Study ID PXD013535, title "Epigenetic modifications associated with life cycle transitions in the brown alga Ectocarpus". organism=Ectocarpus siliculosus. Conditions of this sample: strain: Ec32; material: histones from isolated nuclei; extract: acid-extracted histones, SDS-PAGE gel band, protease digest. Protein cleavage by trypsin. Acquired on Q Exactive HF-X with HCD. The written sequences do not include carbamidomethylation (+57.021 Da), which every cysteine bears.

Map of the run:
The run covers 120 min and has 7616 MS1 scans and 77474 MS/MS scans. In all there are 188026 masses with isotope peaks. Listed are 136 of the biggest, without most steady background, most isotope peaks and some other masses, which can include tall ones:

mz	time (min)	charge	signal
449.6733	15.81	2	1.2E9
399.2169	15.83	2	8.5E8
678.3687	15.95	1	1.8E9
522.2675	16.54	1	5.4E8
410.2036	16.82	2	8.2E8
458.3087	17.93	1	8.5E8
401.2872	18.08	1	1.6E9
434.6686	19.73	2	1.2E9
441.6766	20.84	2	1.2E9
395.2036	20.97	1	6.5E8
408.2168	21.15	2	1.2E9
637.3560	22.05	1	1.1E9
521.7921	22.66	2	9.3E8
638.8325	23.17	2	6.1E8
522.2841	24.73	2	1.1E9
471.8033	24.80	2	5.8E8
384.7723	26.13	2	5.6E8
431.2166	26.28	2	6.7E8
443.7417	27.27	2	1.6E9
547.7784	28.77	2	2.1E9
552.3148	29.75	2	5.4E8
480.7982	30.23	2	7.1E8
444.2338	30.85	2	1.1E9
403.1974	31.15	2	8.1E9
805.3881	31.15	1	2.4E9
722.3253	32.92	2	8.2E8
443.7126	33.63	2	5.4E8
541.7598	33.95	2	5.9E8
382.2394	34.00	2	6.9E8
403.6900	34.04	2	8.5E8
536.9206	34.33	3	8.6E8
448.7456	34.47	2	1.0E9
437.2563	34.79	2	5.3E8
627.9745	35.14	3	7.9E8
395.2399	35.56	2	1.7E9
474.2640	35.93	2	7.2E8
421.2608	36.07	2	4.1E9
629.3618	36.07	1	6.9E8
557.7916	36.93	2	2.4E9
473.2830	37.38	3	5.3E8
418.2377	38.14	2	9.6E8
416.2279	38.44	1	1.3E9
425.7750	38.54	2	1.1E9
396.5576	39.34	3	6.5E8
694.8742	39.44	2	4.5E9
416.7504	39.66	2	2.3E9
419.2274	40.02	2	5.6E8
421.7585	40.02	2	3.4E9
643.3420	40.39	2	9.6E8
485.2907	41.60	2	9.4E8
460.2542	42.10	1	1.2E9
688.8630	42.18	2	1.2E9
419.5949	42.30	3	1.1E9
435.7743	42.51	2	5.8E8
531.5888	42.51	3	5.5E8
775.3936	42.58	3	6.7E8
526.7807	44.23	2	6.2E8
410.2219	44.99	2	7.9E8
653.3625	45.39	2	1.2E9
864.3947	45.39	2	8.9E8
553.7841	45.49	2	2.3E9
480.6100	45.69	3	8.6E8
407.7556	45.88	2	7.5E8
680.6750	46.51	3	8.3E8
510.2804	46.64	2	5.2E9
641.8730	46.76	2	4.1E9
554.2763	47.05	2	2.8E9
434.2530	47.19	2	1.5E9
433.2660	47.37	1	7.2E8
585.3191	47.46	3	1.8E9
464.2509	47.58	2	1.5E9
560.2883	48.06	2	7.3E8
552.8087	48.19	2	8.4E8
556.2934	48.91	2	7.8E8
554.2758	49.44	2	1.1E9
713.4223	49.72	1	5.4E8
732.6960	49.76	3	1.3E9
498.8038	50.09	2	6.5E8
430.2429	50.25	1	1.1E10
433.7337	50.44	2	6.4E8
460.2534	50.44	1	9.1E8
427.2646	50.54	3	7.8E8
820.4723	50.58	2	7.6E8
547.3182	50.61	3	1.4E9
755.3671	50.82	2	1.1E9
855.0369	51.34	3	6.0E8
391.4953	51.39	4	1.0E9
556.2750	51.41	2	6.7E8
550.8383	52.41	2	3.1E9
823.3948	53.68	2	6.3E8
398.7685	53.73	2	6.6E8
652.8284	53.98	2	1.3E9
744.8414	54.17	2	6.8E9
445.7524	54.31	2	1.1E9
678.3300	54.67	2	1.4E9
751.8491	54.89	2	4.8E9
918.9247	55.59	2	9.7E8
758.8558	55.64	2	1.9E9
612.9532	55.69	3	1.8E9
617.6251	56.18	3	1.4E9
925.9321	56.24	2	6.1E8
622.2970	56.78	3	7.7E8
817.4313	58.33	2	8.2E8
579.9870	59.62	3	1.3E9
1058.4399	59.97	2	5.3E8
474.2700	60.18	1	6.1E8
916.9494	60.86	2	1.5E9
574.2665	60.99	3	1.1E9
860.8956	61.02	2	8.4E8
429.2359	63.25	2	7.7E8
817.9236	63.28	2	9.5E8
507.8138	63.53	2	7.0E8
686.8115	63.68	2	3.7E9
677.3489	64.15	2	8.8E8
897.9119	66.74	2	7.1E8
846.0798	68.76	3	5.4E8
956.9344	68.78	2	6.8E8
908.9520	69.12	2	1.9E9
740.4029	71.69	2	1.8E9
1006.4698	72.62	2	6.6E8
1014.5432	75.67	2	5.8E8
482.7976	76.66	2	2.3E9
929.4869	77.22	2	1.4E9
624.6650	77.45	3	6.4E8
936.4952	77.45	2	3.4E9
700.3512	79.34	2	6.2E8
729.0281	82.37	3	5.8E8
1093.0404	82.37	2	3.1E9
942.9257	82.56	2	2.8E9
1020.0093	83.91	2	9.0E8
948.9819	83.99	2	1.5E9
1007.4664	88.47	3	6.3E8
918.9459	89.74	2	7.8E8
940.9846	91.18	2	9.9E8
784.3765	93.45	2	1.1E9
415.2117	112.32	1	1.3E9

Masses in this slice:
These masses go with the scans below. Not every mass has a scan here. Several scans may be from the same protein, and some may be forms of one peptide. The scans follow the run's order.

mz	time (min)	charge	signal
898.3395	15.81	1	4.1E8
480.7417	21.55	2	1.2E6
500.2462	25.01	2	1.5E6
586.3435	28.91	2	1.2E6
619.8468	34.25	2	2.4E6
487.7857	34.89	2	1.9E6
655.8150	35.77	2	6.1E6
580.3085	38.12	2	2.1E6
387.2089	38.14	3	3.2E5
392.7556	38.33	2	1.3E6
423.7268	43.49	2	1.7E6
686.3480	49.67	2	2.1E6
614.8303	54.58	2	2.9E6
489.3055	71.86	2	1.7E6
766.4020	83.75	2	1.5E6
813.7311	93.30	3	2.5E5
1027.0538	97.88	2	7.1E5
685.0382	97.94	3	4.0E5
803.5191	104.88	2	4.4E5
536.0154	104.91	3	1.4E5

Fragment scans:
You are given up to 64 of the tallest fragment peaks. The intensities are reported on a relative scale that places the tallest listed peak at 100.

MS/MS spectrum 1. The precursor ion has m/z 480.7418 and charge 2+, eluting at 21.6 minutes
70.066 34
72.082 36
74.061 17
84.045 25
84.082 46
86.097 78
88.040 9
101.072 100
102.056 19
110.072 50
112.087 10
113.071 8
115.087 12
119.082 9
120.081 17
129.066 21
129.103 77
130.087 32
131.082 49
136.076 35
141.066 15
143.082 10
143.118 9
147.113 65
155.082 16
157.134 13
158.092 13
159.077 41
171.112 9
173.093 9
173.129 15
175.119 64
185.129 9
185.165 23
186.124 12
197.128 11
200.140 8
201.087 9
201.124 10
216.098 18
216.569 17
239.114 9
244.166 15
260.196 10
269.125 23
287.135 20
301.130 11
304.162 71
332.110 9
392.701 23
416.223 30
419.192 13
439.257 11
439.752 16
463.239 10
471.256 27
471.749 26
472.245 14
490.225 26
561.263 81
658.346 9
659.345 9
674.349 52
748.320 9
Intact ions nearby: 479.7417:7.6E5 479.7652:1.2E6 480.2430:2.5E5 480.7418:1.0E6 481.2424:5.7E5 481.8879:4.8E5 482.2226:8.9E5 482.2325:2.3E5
Peak annotations: 84.045 immonium E-H2O, 86.097 immonium L/I, 88.040 immonium D, 101.072 immonium Q, 102.056 immonium E, 112.087 immonium R-NH3, 131.082 a2, 141.066 b2-H2O, 158.092 y1-NH3, 159.077 b2, 175.119 y1, 269.125 b3-H2O, 287.135 b3, 304.162 y2, 392.701 y7-H2O^2+, 419.192 y3, 471.256 b5, 490.225 y4, 561.263 y5, 674.349 y6
Top candidate: ASQIAADER
Confidence in the match: very strong
From: HECT domain-containing protein (Esi_0112_0034, D8LCZ5)

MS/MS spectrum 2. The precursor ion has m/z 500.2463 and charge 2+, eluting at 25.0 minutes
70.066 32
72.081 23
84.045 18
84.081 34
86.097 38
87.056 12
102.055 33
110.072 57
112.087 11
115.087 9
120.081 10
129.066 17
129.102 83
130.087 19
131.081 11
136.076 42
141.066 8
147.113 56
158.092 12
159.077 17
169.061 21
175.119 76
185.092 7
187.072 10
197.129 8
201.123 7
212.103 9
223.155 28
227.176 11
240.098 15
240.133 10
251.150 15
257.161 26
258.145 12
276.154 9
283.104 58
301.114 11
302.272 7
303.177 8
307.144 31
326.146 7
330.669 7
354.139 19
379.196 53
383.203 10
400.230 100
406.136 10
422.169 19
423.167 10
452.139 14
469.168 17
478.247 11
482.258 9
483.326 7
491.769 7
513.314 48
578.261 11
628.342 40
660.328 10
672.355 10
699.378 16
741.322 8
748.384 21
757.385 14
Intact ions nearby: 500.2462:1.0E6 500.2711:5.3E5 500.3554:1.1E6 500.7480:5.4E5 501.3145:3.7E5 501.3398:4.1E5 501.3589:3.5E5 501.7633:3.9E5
Peak annotations: 70.066 immonium P, 84.045 immonium E-H2O, 86.097 immonium L/I, 87.056 immonium N, 102.055 a1, 112.087 immonium R-NH3, 158.092 y1-NH3, 159.077 a2, 169.061 b2-H2O, 175.119 y1, 187.072 b2, 257.161 y4^2+, 283.104 b3-H2O, 301.114 b3, 303.177 y2, 354.139 b4-H2O, 383.203 y3-NH3, 400.230 y3, 469.168 b5-H2O, 513.314 y4, 628.342 y5, 699.378 y6
Top candidate: EGNADLPQR
Confidence in the match: very strong
From: HECT domain-containing protein (Esi_0112_0034, D8LCZ5)

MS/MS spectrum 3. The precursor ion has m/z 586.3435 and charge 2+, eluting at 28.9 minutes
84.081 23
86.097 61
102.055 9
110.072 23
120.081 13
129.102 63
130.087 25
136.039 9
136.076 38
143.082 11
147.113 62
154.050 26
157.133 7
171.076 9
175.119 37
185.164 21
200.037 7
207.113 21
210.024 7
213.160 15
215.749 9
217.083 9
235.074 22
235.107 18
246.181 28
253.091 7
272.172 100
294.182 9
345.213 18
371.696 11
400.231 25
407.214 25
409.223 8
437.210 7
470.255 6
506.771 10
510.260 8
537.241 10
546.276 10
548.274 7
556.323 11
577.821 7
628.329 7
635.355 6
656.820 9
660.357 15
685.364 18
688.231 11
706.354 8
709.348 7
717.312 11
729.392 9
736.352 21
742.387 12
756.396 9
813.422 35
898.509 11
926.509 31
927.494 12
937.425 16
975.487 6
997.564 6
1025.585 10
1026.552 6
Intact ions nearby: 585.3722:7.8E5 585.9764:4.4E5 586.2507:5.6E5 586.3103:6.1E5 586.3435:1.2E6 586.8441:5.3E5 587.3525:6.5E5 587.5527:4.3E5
Peak annotations: 84.081 immonium K-NH3, 86.097 immonium L/I, 102.055 immonium E, 129.102 y1-H2O, 130.087 y1-NH3, 147.113 y1, 246.181 y2, 371.696 b7^2+, 407.214 b8^2+, 742.387 b7, 813.422 b8, 898.509 a9, 926.509 b9, 997.564 y10-H2O, 1025.585 b10
Top candidate: RITGAENALVK
Confidence in the match: strong
From: HECT domain-containing protein (Esi_0112_0034, D8LCZ5)

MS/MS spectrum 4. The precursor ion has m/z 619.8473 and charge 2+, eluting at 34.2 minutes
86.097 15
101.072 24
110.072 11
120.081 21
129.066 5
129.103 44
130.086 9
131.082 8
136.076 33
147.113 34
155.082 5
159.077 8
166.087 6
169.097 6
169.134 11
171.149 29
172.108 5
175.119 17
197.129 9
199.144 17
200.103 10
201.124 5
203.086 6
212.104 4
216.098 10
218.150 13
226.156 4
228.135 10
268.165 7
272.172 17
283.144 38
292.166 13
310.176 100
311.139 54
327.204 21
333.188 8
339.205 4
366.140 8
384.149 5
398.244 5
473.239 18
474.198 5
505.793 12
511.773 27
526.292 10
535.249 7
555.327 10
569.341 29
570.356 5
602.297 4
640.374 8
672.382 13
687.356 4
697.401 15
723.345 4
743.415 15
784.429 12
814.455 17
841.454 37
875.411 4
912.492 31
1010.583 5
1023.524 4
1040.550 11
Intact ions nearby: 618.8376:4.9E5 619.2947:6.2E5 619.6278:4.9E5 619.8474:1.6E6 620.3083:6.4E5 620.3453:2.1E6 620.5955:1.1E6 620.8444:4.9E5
Peak annotations: 101.072 immonium Q, 171.149 a2, 175.119 y1, 199.144 b2, 216.098 internal AGS, 272.172 y2, 310.176 b3-NH3, 327.204 b3, 398.244 b4, 511.773 y11-H2O^2+, 569.341 y5, 640.374 y6, 697.401 y7, 784.429 y8, 841.454 y9, 912.492 y10, 1023.524 y11-NH3, 1040.550 y11
Top candidate: VVQAGSGAPTVPR
Confidence in the match: very strong
From: HECT domain-containing protein (Esi_0112_0034, D8LCZ5)

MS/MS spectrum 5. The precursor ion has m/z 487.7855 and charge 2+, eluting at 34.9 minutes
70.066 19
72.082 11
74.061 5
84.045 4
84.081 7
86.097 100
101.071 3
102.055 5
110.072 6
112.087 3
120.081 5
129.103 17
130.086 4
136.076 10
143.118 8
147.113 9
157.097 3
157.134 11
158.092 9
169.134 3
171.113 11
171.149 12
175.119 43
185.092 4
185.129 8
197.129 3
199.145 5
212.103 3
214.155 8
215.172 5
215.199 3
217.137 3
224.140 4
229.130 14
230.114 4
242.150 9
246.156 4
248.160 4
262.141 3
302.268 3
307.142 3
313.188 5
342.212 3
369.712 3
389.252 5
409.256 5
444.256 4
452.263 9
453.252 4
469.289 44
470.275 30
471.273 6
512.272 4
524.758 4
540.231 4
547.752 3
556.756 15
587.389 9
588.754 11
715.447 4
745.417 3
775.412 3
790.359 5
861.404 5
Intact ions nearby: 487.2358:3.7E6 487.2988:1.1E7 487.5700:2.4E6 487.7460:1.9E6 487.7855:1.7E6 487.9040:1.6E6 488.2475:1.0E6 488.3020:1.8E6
Peak annotations: 72.082 immonium V, 74.061 immonium T, 84.045 immonium Q-NH3, 86.097 immonium L/I, 101.071 immonium Q, 112.087 immonium R-NH3, 158.092 y1-NH3, 175.119 y1, 389.252 y3, 452.263 y8^2+, 587.389 y5, 715.447 y6
Top candidate: ASTQVVTLR
Confidence in the match: weak
From: HECT domain-containing protein (Esi_0112_0034, D8LCZ5), if the peptide is right

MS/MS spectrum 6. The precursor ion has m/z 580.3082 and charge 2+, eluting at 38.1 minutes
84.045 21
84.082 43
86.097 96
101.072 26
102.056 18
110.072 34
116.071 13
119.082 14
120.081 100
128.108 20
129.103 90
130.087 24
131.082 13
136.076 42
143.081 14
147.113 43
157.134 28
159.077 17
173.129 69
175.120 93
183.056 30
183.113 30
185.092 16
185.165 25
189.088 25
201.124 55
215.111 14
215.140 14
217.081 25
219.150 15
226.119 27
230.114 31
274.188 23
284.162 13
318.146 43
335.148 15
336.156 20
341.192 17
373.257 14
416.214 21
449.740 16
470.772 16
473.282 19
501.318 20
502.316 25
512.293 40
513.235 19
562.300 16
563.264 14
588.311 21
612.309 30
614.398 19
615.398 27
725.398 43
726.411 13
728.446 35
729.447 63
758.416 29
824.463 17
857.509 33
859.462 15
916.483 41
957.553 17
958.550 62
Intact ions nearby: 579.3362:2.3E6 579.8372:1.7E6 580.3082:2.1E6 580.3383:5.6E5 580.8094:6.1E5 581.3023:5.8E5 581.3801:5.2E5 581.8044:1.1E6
Peak annotations: 84.082 immonium K-NH3, 86.097 immonium L/I, 110.072 immonium H, 120.081 immonium F, 129.103 y1-H2O, 130.087 y1-NH3, 147.113 y1, 189.088 b2, 318.146 b3-H2O, 336.156 b3, 341.192 y3, 513.235 y5, 612.309 y6, 725.398 y7, 824.463 y8
Top candidate: STFVLVGDHGK
Confidence in the match: strong
From: RNA cytidine acetyltransferase (Esi_0356_0023, D7FZ70)
Likely also present: VTTQNLQVVR, 2+, precursor 579.34. Ions: 175.120 y1, 201.124 b2, 274.188 y2, 373.257 y3, 501.318 y4, 614.398 y5, 728.446 y6, 957.553 y8

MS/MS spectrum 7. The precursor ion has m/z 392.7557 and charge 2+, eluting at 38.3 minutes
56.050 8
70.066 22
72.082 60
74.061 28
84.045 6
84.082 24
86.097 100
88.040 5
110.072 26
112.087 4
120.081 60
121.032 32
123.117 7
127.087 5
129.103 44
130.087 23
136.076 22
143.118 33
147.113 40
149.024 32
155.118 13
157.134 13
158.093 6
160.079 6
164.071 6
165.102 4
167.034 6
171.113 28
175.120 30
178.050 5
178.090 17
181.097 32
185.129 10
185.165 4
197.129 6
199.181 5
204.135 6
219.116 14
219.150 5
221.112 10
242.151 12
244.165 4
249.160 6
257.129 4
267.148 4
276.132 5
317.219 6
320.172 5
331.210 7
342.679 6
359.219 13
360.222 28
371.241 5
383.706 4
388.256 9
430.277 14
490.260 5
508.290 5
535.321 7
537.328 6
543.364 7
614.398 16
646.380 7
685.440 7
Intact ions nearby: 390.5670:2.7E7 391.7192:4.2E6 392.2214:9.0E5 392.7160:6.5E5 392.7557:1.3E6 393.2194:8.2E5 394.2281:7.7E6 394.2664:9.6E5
Peak annotations: 72.082 immonium V, 86.097 immonium L/I, 112.087 immonium R-NH3, 143.118 a2, 158.093 y1-NH3, 171.113 b2, 175.120 y1, 242.151 b3, 331.210 y3, 430.277 y4, 543.364 y5, 614.398 y6, 685.440 y7
Top candidate: VAALVGVR
Confidence in the match: very strong
From: HECT domain-containing protein (Esi_0112_0034, D8LCZ5)

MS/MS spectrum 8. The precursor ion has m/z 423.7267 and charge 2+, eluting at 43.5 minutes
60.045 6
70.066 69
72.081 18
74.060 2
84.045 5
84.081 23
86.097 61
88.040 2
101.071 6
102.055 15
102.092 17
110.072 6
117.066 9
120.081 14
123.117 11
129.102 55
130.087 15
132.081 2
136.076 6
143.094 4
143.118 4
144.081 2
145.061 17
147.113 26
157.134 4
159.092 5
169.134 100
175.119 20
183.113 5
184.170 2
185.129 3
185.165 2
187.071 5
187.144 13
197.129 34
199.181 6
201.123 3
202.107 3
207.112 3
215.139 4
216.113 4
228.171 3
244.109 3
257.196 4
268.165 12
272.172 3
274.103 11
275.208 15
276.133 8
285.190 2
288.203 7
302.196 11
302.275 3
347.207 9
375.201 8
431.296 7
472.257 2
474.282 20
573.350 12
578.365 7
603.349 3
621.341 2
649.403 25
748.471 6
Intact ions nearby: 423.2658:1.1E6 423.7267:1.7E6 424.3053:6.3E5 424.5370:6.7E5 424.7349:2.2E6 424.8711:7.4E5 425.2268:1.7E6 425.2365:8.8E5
Peak annotations: 60.045 a1, 72.081 immonium V, 84.045 immonium E-H2O, 86.097 immonium L/I, 102.055 immonium E, 117.066 a2, 145.061 b2, 159.092 immonium W, 175.119 y1, 274.103 b3, 288.203 y2, 474.282 y3, 573.350 y4
Top candidate: SGEVWLR
Confidence in the match: moderate
From: HECT domain-containing protein (Esi_0112_0034, D8LCZ5), if the peptide is right

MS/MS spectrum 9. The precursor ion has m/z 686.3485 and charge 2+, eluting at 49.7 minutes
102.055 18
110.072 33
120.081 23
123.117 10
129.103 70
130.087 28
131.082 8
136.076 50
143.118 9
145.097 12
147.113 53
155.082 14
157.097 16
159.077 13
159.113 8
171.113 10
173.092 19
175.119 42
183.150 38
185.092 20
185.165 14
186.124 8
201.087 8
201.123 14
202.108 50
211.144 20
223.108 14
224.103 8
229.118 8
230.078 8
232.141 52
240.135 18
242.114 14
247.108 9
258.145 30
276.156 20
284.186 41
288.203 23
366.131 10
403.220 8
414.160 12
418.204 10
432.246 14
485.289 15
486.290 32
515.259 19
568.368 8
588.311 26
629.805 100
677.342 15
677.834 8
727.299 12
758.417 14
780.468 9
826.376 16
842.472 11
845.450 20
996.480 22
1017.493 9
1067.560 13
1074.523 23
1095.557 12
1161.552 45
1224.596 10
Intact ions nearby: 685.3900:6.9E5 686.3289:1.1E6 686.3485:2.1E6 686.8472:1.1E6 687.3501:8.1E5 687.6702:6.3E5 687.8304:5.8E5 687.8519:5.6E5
Peak annotations: 175.119 y1, 183.150 a2, 211.144 b2, 224.103 internal PSG-H2O, 230.078 internal GGD, 232.141 y2, 240.135 internal SGL-H2O, 242.114 internal PSG, 258.145 internal SGL, 414.160 internal PSGGD, 418.204 y4, 588.311 y6, 629.805 y14^2+, 677.342 parent-H2O^2+, 677.834 parent-NH3^2+, 758.417 y8, 845.450 y9, 1017.493 y11, 1074.523 y12, 1161.552 y13
Top candidate: LPSGGDSGLGLADGR
Confidence in the match: very strong
From: HECT domain-containing protein (Esi_0112_0034, D8LCZ5)

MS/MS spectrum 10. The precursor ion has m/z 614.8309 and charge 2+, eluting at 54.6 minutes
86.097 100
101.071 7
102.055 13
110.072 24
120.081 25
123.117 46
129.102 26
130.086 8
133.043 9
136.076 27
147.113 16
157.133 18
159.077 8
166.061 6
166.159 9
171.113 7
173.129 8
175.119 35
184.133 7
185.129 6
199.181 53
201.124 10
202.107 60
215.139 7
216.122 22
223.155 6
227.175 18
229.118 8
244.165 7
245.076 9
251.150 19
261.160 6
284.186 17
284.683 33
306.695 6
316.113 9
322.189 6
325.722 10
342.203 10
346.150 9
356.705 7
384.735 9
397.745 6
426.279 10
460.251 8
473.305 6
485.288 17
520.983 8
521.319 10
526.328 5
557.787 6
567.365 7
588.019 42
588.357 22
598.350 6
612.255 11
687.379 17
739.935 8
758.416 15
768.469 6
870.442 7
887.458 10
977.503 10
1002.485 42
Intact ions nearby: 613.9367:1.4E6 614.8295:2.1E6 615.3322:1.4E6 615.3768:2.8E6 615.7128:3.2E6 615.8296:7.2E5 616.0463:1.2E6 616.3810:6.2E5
Peak annotations: 86.097 immonium L/I, 101.071 immonium Q, 102.055 immonium E, 175.119 y1, 199.181 a2, 227.175 b2, 316.113 internal DEA, 342.203 b3, 460.251 y4, 687.379 y6, 758.416 y7, 887.458 y8, 1002.485 y9
Top candidate: LLDEAVQAVDR
Confidence in the match: very strong
From: HECT domain-containing protein (Esi_0112_0034, D8LCZ5)

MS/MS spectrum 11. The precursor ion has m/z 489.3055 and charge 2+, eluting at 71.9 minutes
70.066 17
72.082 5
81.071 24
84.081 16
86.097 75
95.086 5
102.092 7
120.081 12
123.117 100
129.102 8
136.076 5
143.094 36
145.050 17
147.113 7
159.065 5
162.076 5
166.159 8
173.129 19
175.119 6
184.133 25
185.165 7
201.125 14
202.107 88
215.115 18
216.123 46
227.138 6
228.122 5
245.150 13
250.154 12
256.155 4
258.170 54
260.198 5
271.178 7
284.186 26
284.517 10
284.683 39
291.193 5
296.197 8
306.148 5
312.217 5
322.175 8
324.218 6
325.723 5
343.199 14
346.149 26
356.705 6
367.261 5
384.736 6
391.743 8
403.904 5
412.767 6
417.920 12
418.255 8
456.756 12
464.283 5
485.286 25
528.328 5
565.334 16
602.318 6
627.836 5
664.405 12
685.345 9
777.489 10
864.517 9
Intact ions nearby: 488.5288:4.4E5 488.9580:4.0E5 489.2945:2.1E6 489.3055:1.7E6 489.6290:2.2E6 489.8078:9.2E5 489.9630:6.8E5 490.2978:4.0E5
Peak annotations: 72.082 immonium V, 84.081 immonium K-NH3, 86.097 immonium L/I, 120.081 immonium F, 129.102 y1-H2O, 147.113 y1, 173.129 a2, 201.125 b2, 260.198 y2, 296.197 b3-H2O, 464.283 y4, 565.334 y5, 664.405 y6, 777.489 y7, 864.517 y8
Top candidate: LSLVTGFLK
Confidence in the match: very strong
From: HECT domain-containing protein (Esi_0112_0034, D8LCZ5)

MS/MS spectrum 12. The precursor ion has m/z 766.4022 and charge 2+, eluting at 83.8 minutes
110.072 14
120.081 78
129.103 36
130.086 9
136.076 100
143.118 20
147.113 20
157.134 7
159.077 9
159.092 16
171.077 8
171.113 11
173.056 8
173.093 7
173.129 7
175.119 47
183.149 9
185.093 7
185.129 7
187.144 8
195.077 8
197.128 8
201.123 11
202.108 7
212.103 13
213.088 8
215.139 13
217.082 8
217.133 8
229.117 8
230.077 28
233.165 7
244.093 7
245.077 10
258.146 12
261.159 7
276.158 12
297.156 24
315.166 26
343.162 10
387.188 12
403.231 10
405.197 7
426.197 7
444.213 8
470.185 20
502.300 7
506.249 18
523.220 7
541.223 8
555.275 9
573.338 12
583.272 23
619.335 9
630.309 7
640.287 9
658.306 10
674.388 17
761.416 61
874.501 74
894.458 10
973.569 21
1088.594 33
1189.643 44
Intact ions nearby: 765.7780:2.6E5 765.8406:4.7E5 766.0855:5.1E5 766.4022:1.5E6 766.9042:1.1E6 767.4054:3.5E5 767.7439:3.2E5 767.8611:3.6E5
Peak annotations: 173.056 b2, 175.119 y1, 230.077 b3, 315.166 a4, 343.162 b4, 387.188 internal DGLT, 403.231 y3, 426.197 b5-H2O, 444.213 b5, 502.300 y4, 541.223 b6-H2O, 573.338 y5, 630.309 a7, 658.306 b7, 674.388 y6, 761.416 y7, 874.501 y8, 973.569 y9, 1088.594 y10, 1189.643 y11
Top candidate: GDGLTDVLSTAVLDR
Confidence in the match: very strong
From: HECT domain-containing protein (Esi_0112_0034, D8LCZ5)

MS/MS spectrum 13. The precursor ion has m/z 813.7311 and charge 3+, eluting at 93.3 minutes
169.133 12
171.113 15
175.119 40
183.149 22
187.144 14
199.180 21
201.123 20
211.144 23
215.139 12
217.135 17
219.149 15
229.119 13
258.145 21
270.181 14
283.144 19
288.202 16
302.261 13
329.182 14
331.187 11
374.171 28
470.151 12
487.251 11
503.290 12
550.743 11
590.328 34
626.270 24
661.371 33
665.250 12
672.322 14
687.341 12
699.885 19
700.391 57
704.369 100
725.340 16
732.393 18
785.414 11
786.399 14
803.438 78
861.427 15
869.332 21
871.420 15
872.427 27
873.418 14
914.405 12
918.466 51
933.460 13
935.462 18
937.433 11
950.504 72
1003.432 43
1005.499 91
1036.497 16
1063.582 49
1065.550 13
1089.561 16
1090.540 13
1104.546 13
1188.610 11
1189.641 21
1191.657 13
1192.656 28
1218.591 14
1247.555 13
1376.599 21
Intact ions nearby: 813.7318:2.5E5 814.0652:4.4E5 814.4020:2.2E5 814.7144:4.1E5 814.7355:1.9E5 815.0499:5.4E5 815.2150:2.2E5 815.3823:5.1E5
Peak annotations: 175.119 y1, 258.145 b3, 288.202 y2, 329.182 b4, 374.171 internal PFE, 487.251 b6, 503.290 y4, 590.328 y5, 687.341 y6-NH3, 704.369 y6, 803.438 y7, 950.504 y8, 1003.432 b12, 1063.582 y9, 1247.555 b14, 1376.599 b15
Top candidate: SGLASAGGASEDPFELFVNSTNIR
Confidence in the match: very strong
From: RNA cytidine acetyltransferase (Esi_0356_0023, D7FZ70)

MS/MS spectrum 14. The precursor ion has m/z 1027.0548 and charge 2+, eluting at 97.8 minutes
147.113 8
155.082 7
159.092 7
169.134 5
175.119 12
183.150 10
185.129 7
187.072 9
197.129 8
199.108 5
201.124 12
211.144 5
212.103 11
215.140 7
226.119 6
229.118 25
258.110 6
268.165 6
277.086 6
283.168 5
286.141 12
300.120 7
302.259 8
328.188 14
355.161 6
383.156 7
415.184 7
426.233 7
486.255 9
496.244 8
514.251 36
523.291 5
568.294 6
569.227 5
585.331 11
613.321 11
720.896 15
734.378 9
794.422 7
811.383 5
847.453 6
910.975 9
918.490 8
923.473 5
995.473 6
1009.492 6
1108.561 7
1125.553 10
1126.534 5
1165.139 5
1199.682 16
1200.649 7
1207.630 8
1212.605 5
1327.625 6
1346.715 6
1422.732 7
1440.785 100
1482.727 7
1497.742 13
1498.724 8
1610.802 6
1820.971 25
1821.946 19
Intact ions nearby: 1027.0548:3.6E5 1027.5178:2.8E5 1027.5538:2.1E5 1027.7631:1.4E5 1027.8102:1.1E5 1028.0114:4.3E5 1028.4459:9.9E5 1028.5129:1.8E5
Peak annotations: 147.113 y1, 155.082 internal PG, 159.092 immonium W, 169.134 internal VP-CO, 185.129 internal AL, 187.072 internal EG, 197.129 internal VP, 201.124 a2, 229.118 b2, 286.141 internal VEG, 328.188 b3, 486.255 a5, 496.244 b5-H2O, 514.251 b5, 523.291 internal PGSPAL, 613.321 b6, 720.896 y14^2+, 734.378 y6, 847.453 y7, 918.490 y8, 1199.682 y11, 1440.785 y14
Top candidate: DLVEGVPGSPALALSQWVSK
Confidence in the match: strong
From: HECT domain-containing protein (Esi_0112_0034, D8LCZ5)

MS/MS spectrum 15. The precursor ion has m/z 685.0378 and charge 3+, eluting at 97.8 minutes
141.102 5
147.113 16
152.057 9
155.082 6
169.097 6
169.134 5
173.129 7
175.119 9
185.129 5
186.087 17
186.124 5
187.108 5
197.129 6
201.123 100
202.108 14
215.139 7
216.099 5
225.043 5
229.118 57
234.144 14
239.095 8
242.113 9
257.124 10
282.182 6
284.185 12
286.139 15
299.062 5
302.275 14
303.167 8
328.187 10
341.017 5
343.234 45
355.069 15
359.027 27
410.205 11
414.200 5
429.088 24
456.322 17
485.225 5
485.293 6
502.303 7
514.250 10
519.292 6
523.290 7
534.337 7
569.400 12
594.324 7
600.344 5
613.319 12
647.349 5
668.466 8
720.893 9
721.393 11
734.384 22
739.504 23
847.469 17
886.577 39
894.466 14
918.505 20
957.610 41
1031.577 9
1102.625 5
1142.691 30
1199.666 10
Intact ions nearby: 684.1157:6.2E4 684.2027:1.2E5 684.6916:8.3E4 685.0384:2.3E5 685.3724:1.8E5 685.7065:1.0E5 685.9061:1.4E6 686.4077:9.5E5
The same neutral mass as scan 14, at another charge and at about the same time. Shared peaks include that scan's b5, b6, y1, y6, y7, y8, y11 and y14^2+.
Peak annotations: 147.113 y1, 201.123 a2, 229.118 b2, 234.144 y2, 242.113 internal PGS, 282.182 internal PAL, 328.187 b3, 410.205 internal PGSPA, 514.250 b5, 519.292 y4, 523.290 internal PGSPAL, 600.344 y11^2+, 613.319 b6, 647.349 y5, 720.893 y14^2+, 721.393 y14^2+ 13C, 734.384 y6, 847.469 y7, 918.505 y8, 1031.577 y9, 1102.625 y10, 1199.666 y11
Top candidate: DLVEGVPGSPALALSQWVSK
Confidence in the match: very strong
From: HECT domain-containing protein (Esi_0112_0034, D8LCZ5)
Likely also present: DIGQAFAVLLPVK, 2+, precursor 685.91. Ions: 286.139 b3, 343.234 y3, 414.200 b4, 456.322 y4, 569.400 y5, 668.466 y6, 739.504 y7, 886.577 y8, 957.610 y9, 1142.691 y11

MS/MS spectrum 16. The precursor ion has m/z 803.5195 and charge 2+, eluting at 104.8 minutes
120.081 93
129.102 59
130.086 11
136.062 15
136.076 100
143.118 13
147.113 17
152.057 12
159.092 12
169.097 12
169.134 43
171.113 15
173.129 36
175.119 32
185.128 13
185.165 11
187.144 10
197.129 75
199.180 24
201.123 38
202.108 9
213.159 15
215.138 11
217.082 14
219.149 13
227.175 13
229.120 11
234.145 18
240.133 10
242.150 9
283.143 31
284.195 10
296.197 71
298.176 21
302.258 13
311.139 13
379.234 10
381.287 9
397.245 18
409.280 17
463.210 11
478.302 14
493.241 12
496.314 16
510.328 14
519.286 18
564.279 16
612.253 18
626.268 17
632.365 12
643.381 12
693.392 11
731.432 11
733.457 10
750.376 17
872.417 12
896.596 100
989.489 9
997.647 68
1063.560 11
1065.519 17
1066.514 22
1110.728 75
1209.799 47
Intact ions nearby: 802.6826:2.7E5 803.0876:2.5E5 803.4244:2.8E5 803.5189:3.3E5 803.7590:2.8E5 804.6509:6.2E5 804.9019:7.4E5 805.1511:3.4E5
Peak annotations: 173.129 a2, 175.119 y1, 201.123 b2, 296.197 internal PVV, 298.176 b3, 379.234 b4-H2O, 397.245 b4, 409.280 internal LPVV, 478.302 b5-H2O, 496.314 b5, 510.328 internal PVVIT, 896.596 y8, 997.647 y9, 1110.728 y10, 1209.799 y11
Top candidate: SLPVVITPVVLSLIR
Confidence in the match: very strong
From: HECT domain-containing protein (Esi_0112_0034, D8LCZ5)

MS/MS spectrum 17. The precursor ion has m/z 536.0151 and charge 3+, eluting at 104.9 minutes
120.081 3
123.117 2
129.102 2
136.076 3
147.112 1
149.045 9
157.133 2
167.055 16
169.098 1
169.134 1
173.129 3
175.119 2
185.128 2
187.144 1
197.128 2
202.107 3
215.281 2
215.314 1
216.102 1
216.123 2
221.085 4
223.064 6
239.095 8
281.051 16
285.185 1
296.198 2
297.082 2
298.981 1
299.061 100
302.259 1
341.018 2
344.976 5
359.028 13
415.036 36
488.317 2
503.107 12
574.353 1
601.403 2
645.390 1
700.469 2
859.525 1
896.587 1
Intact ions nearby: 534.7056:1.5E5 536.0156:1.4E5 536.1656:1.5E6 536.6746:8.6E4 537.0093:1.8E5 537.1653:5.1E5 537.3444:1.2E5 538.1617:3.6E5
Peak annotations: 173.129 a2, 175.119 y1, 488.317 y4, 601.403 y5, 700.469 y6, 896.587 y8
Top candidate: SLPVVITPVVLSLIR
Confidence in the match: strong
From: HECT domain-containing protein (Esi_0112_0034, D8LCZ5)

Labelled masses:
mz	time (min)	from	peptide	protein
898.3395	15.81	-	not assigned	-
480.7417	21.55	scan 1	ASQIAADER	HECT domain-containing protein (D8LCZ5)
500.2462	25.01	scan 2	EGNADLPQR	HECT domain-containing protein (D8LCZ5)
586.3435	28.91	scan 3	RITGAENALVK	HECT domain-containing protein (D8LCZ5)
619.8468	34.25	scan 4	VVQAGSGAPTVPR	HECT domain-containing protein (D8LCZ5)
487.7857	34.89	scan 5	ASTQVVTLR (uncertain)	HECT domain-containing protein (D8LCZ5), if the peptide is right
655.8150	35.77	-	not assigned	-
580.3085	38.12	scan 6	STFVLVGDHGK	RNA cytidine acetyltransferase (D7FZ70)
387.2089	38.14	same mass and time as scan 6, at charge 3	STFVLVGDHGK	RNA cytidine acetyltransferase (D7FZ70)
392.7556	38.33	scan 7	VAALVGVR	HECT domain-containing protein (D8LCZ5)
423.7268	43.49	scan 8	SGEVWLR (uncertain)	HECT domain-containing protein (D8LCZ5), if the peptide is right
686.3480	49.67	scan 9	LPSGGDSGLGLADGR	HECT domain-containing protein (D8LCZ5)
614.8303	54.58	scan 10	LLDEAVQAVDR	HECT domain-containing protein (D8LCZ5)
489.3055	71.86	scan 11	LSLVTGFLK	HECT domain-containing protein (D8LCZ5)
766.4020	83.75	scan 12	GDGLTDVLSTAVLDR	HECT domain-containing protein (D8LCZ5)
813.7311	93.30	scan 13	SGLASAGGASEDPFELFVNSTNIR	RNA cytidine acetyltransferase (D7FZ70)
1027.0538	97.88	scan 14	DLVEGVPGSPALALSQWVSK	HECT domain-containing protein (D8LCZ5)
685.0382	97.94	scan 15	DLVEGVPGSPALALSQWVSK	HECT domain-containing protein (D8LCZ5)
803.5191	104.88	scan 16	SLPVVITPVVLSLIR	HECT domain-containing protein (D8LCZ5)
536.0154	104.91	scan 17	SLPVVITPVVLSLIR	HECT domain-containing protein (D8LCZ5)

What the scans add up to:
- Scans 1, 2, 3, 4, 7, 9, 10, 11, 12, 14, 15, 16 and 17: 11 peptides of HECT domain-containing protein (Esi_0112_0034, D8LCZ5). These scans cover residues 2118-2128, 2195-2203, 2729-2748, 2865-2873, 2883-2891, 3894-3908, 4566-4580, 4674-4681, 4786-4800, 4901-4913 and 4941-4951 of its 7858 residues. Scans 5 and 8 may belong here too.
- Scans 6 and 13: 2 peptides of RNA cytidine acetyltransferase (Esi_0356_0023, D7FZ70). These scans cover residues 24-34 and 82-105 of its 1053 residues.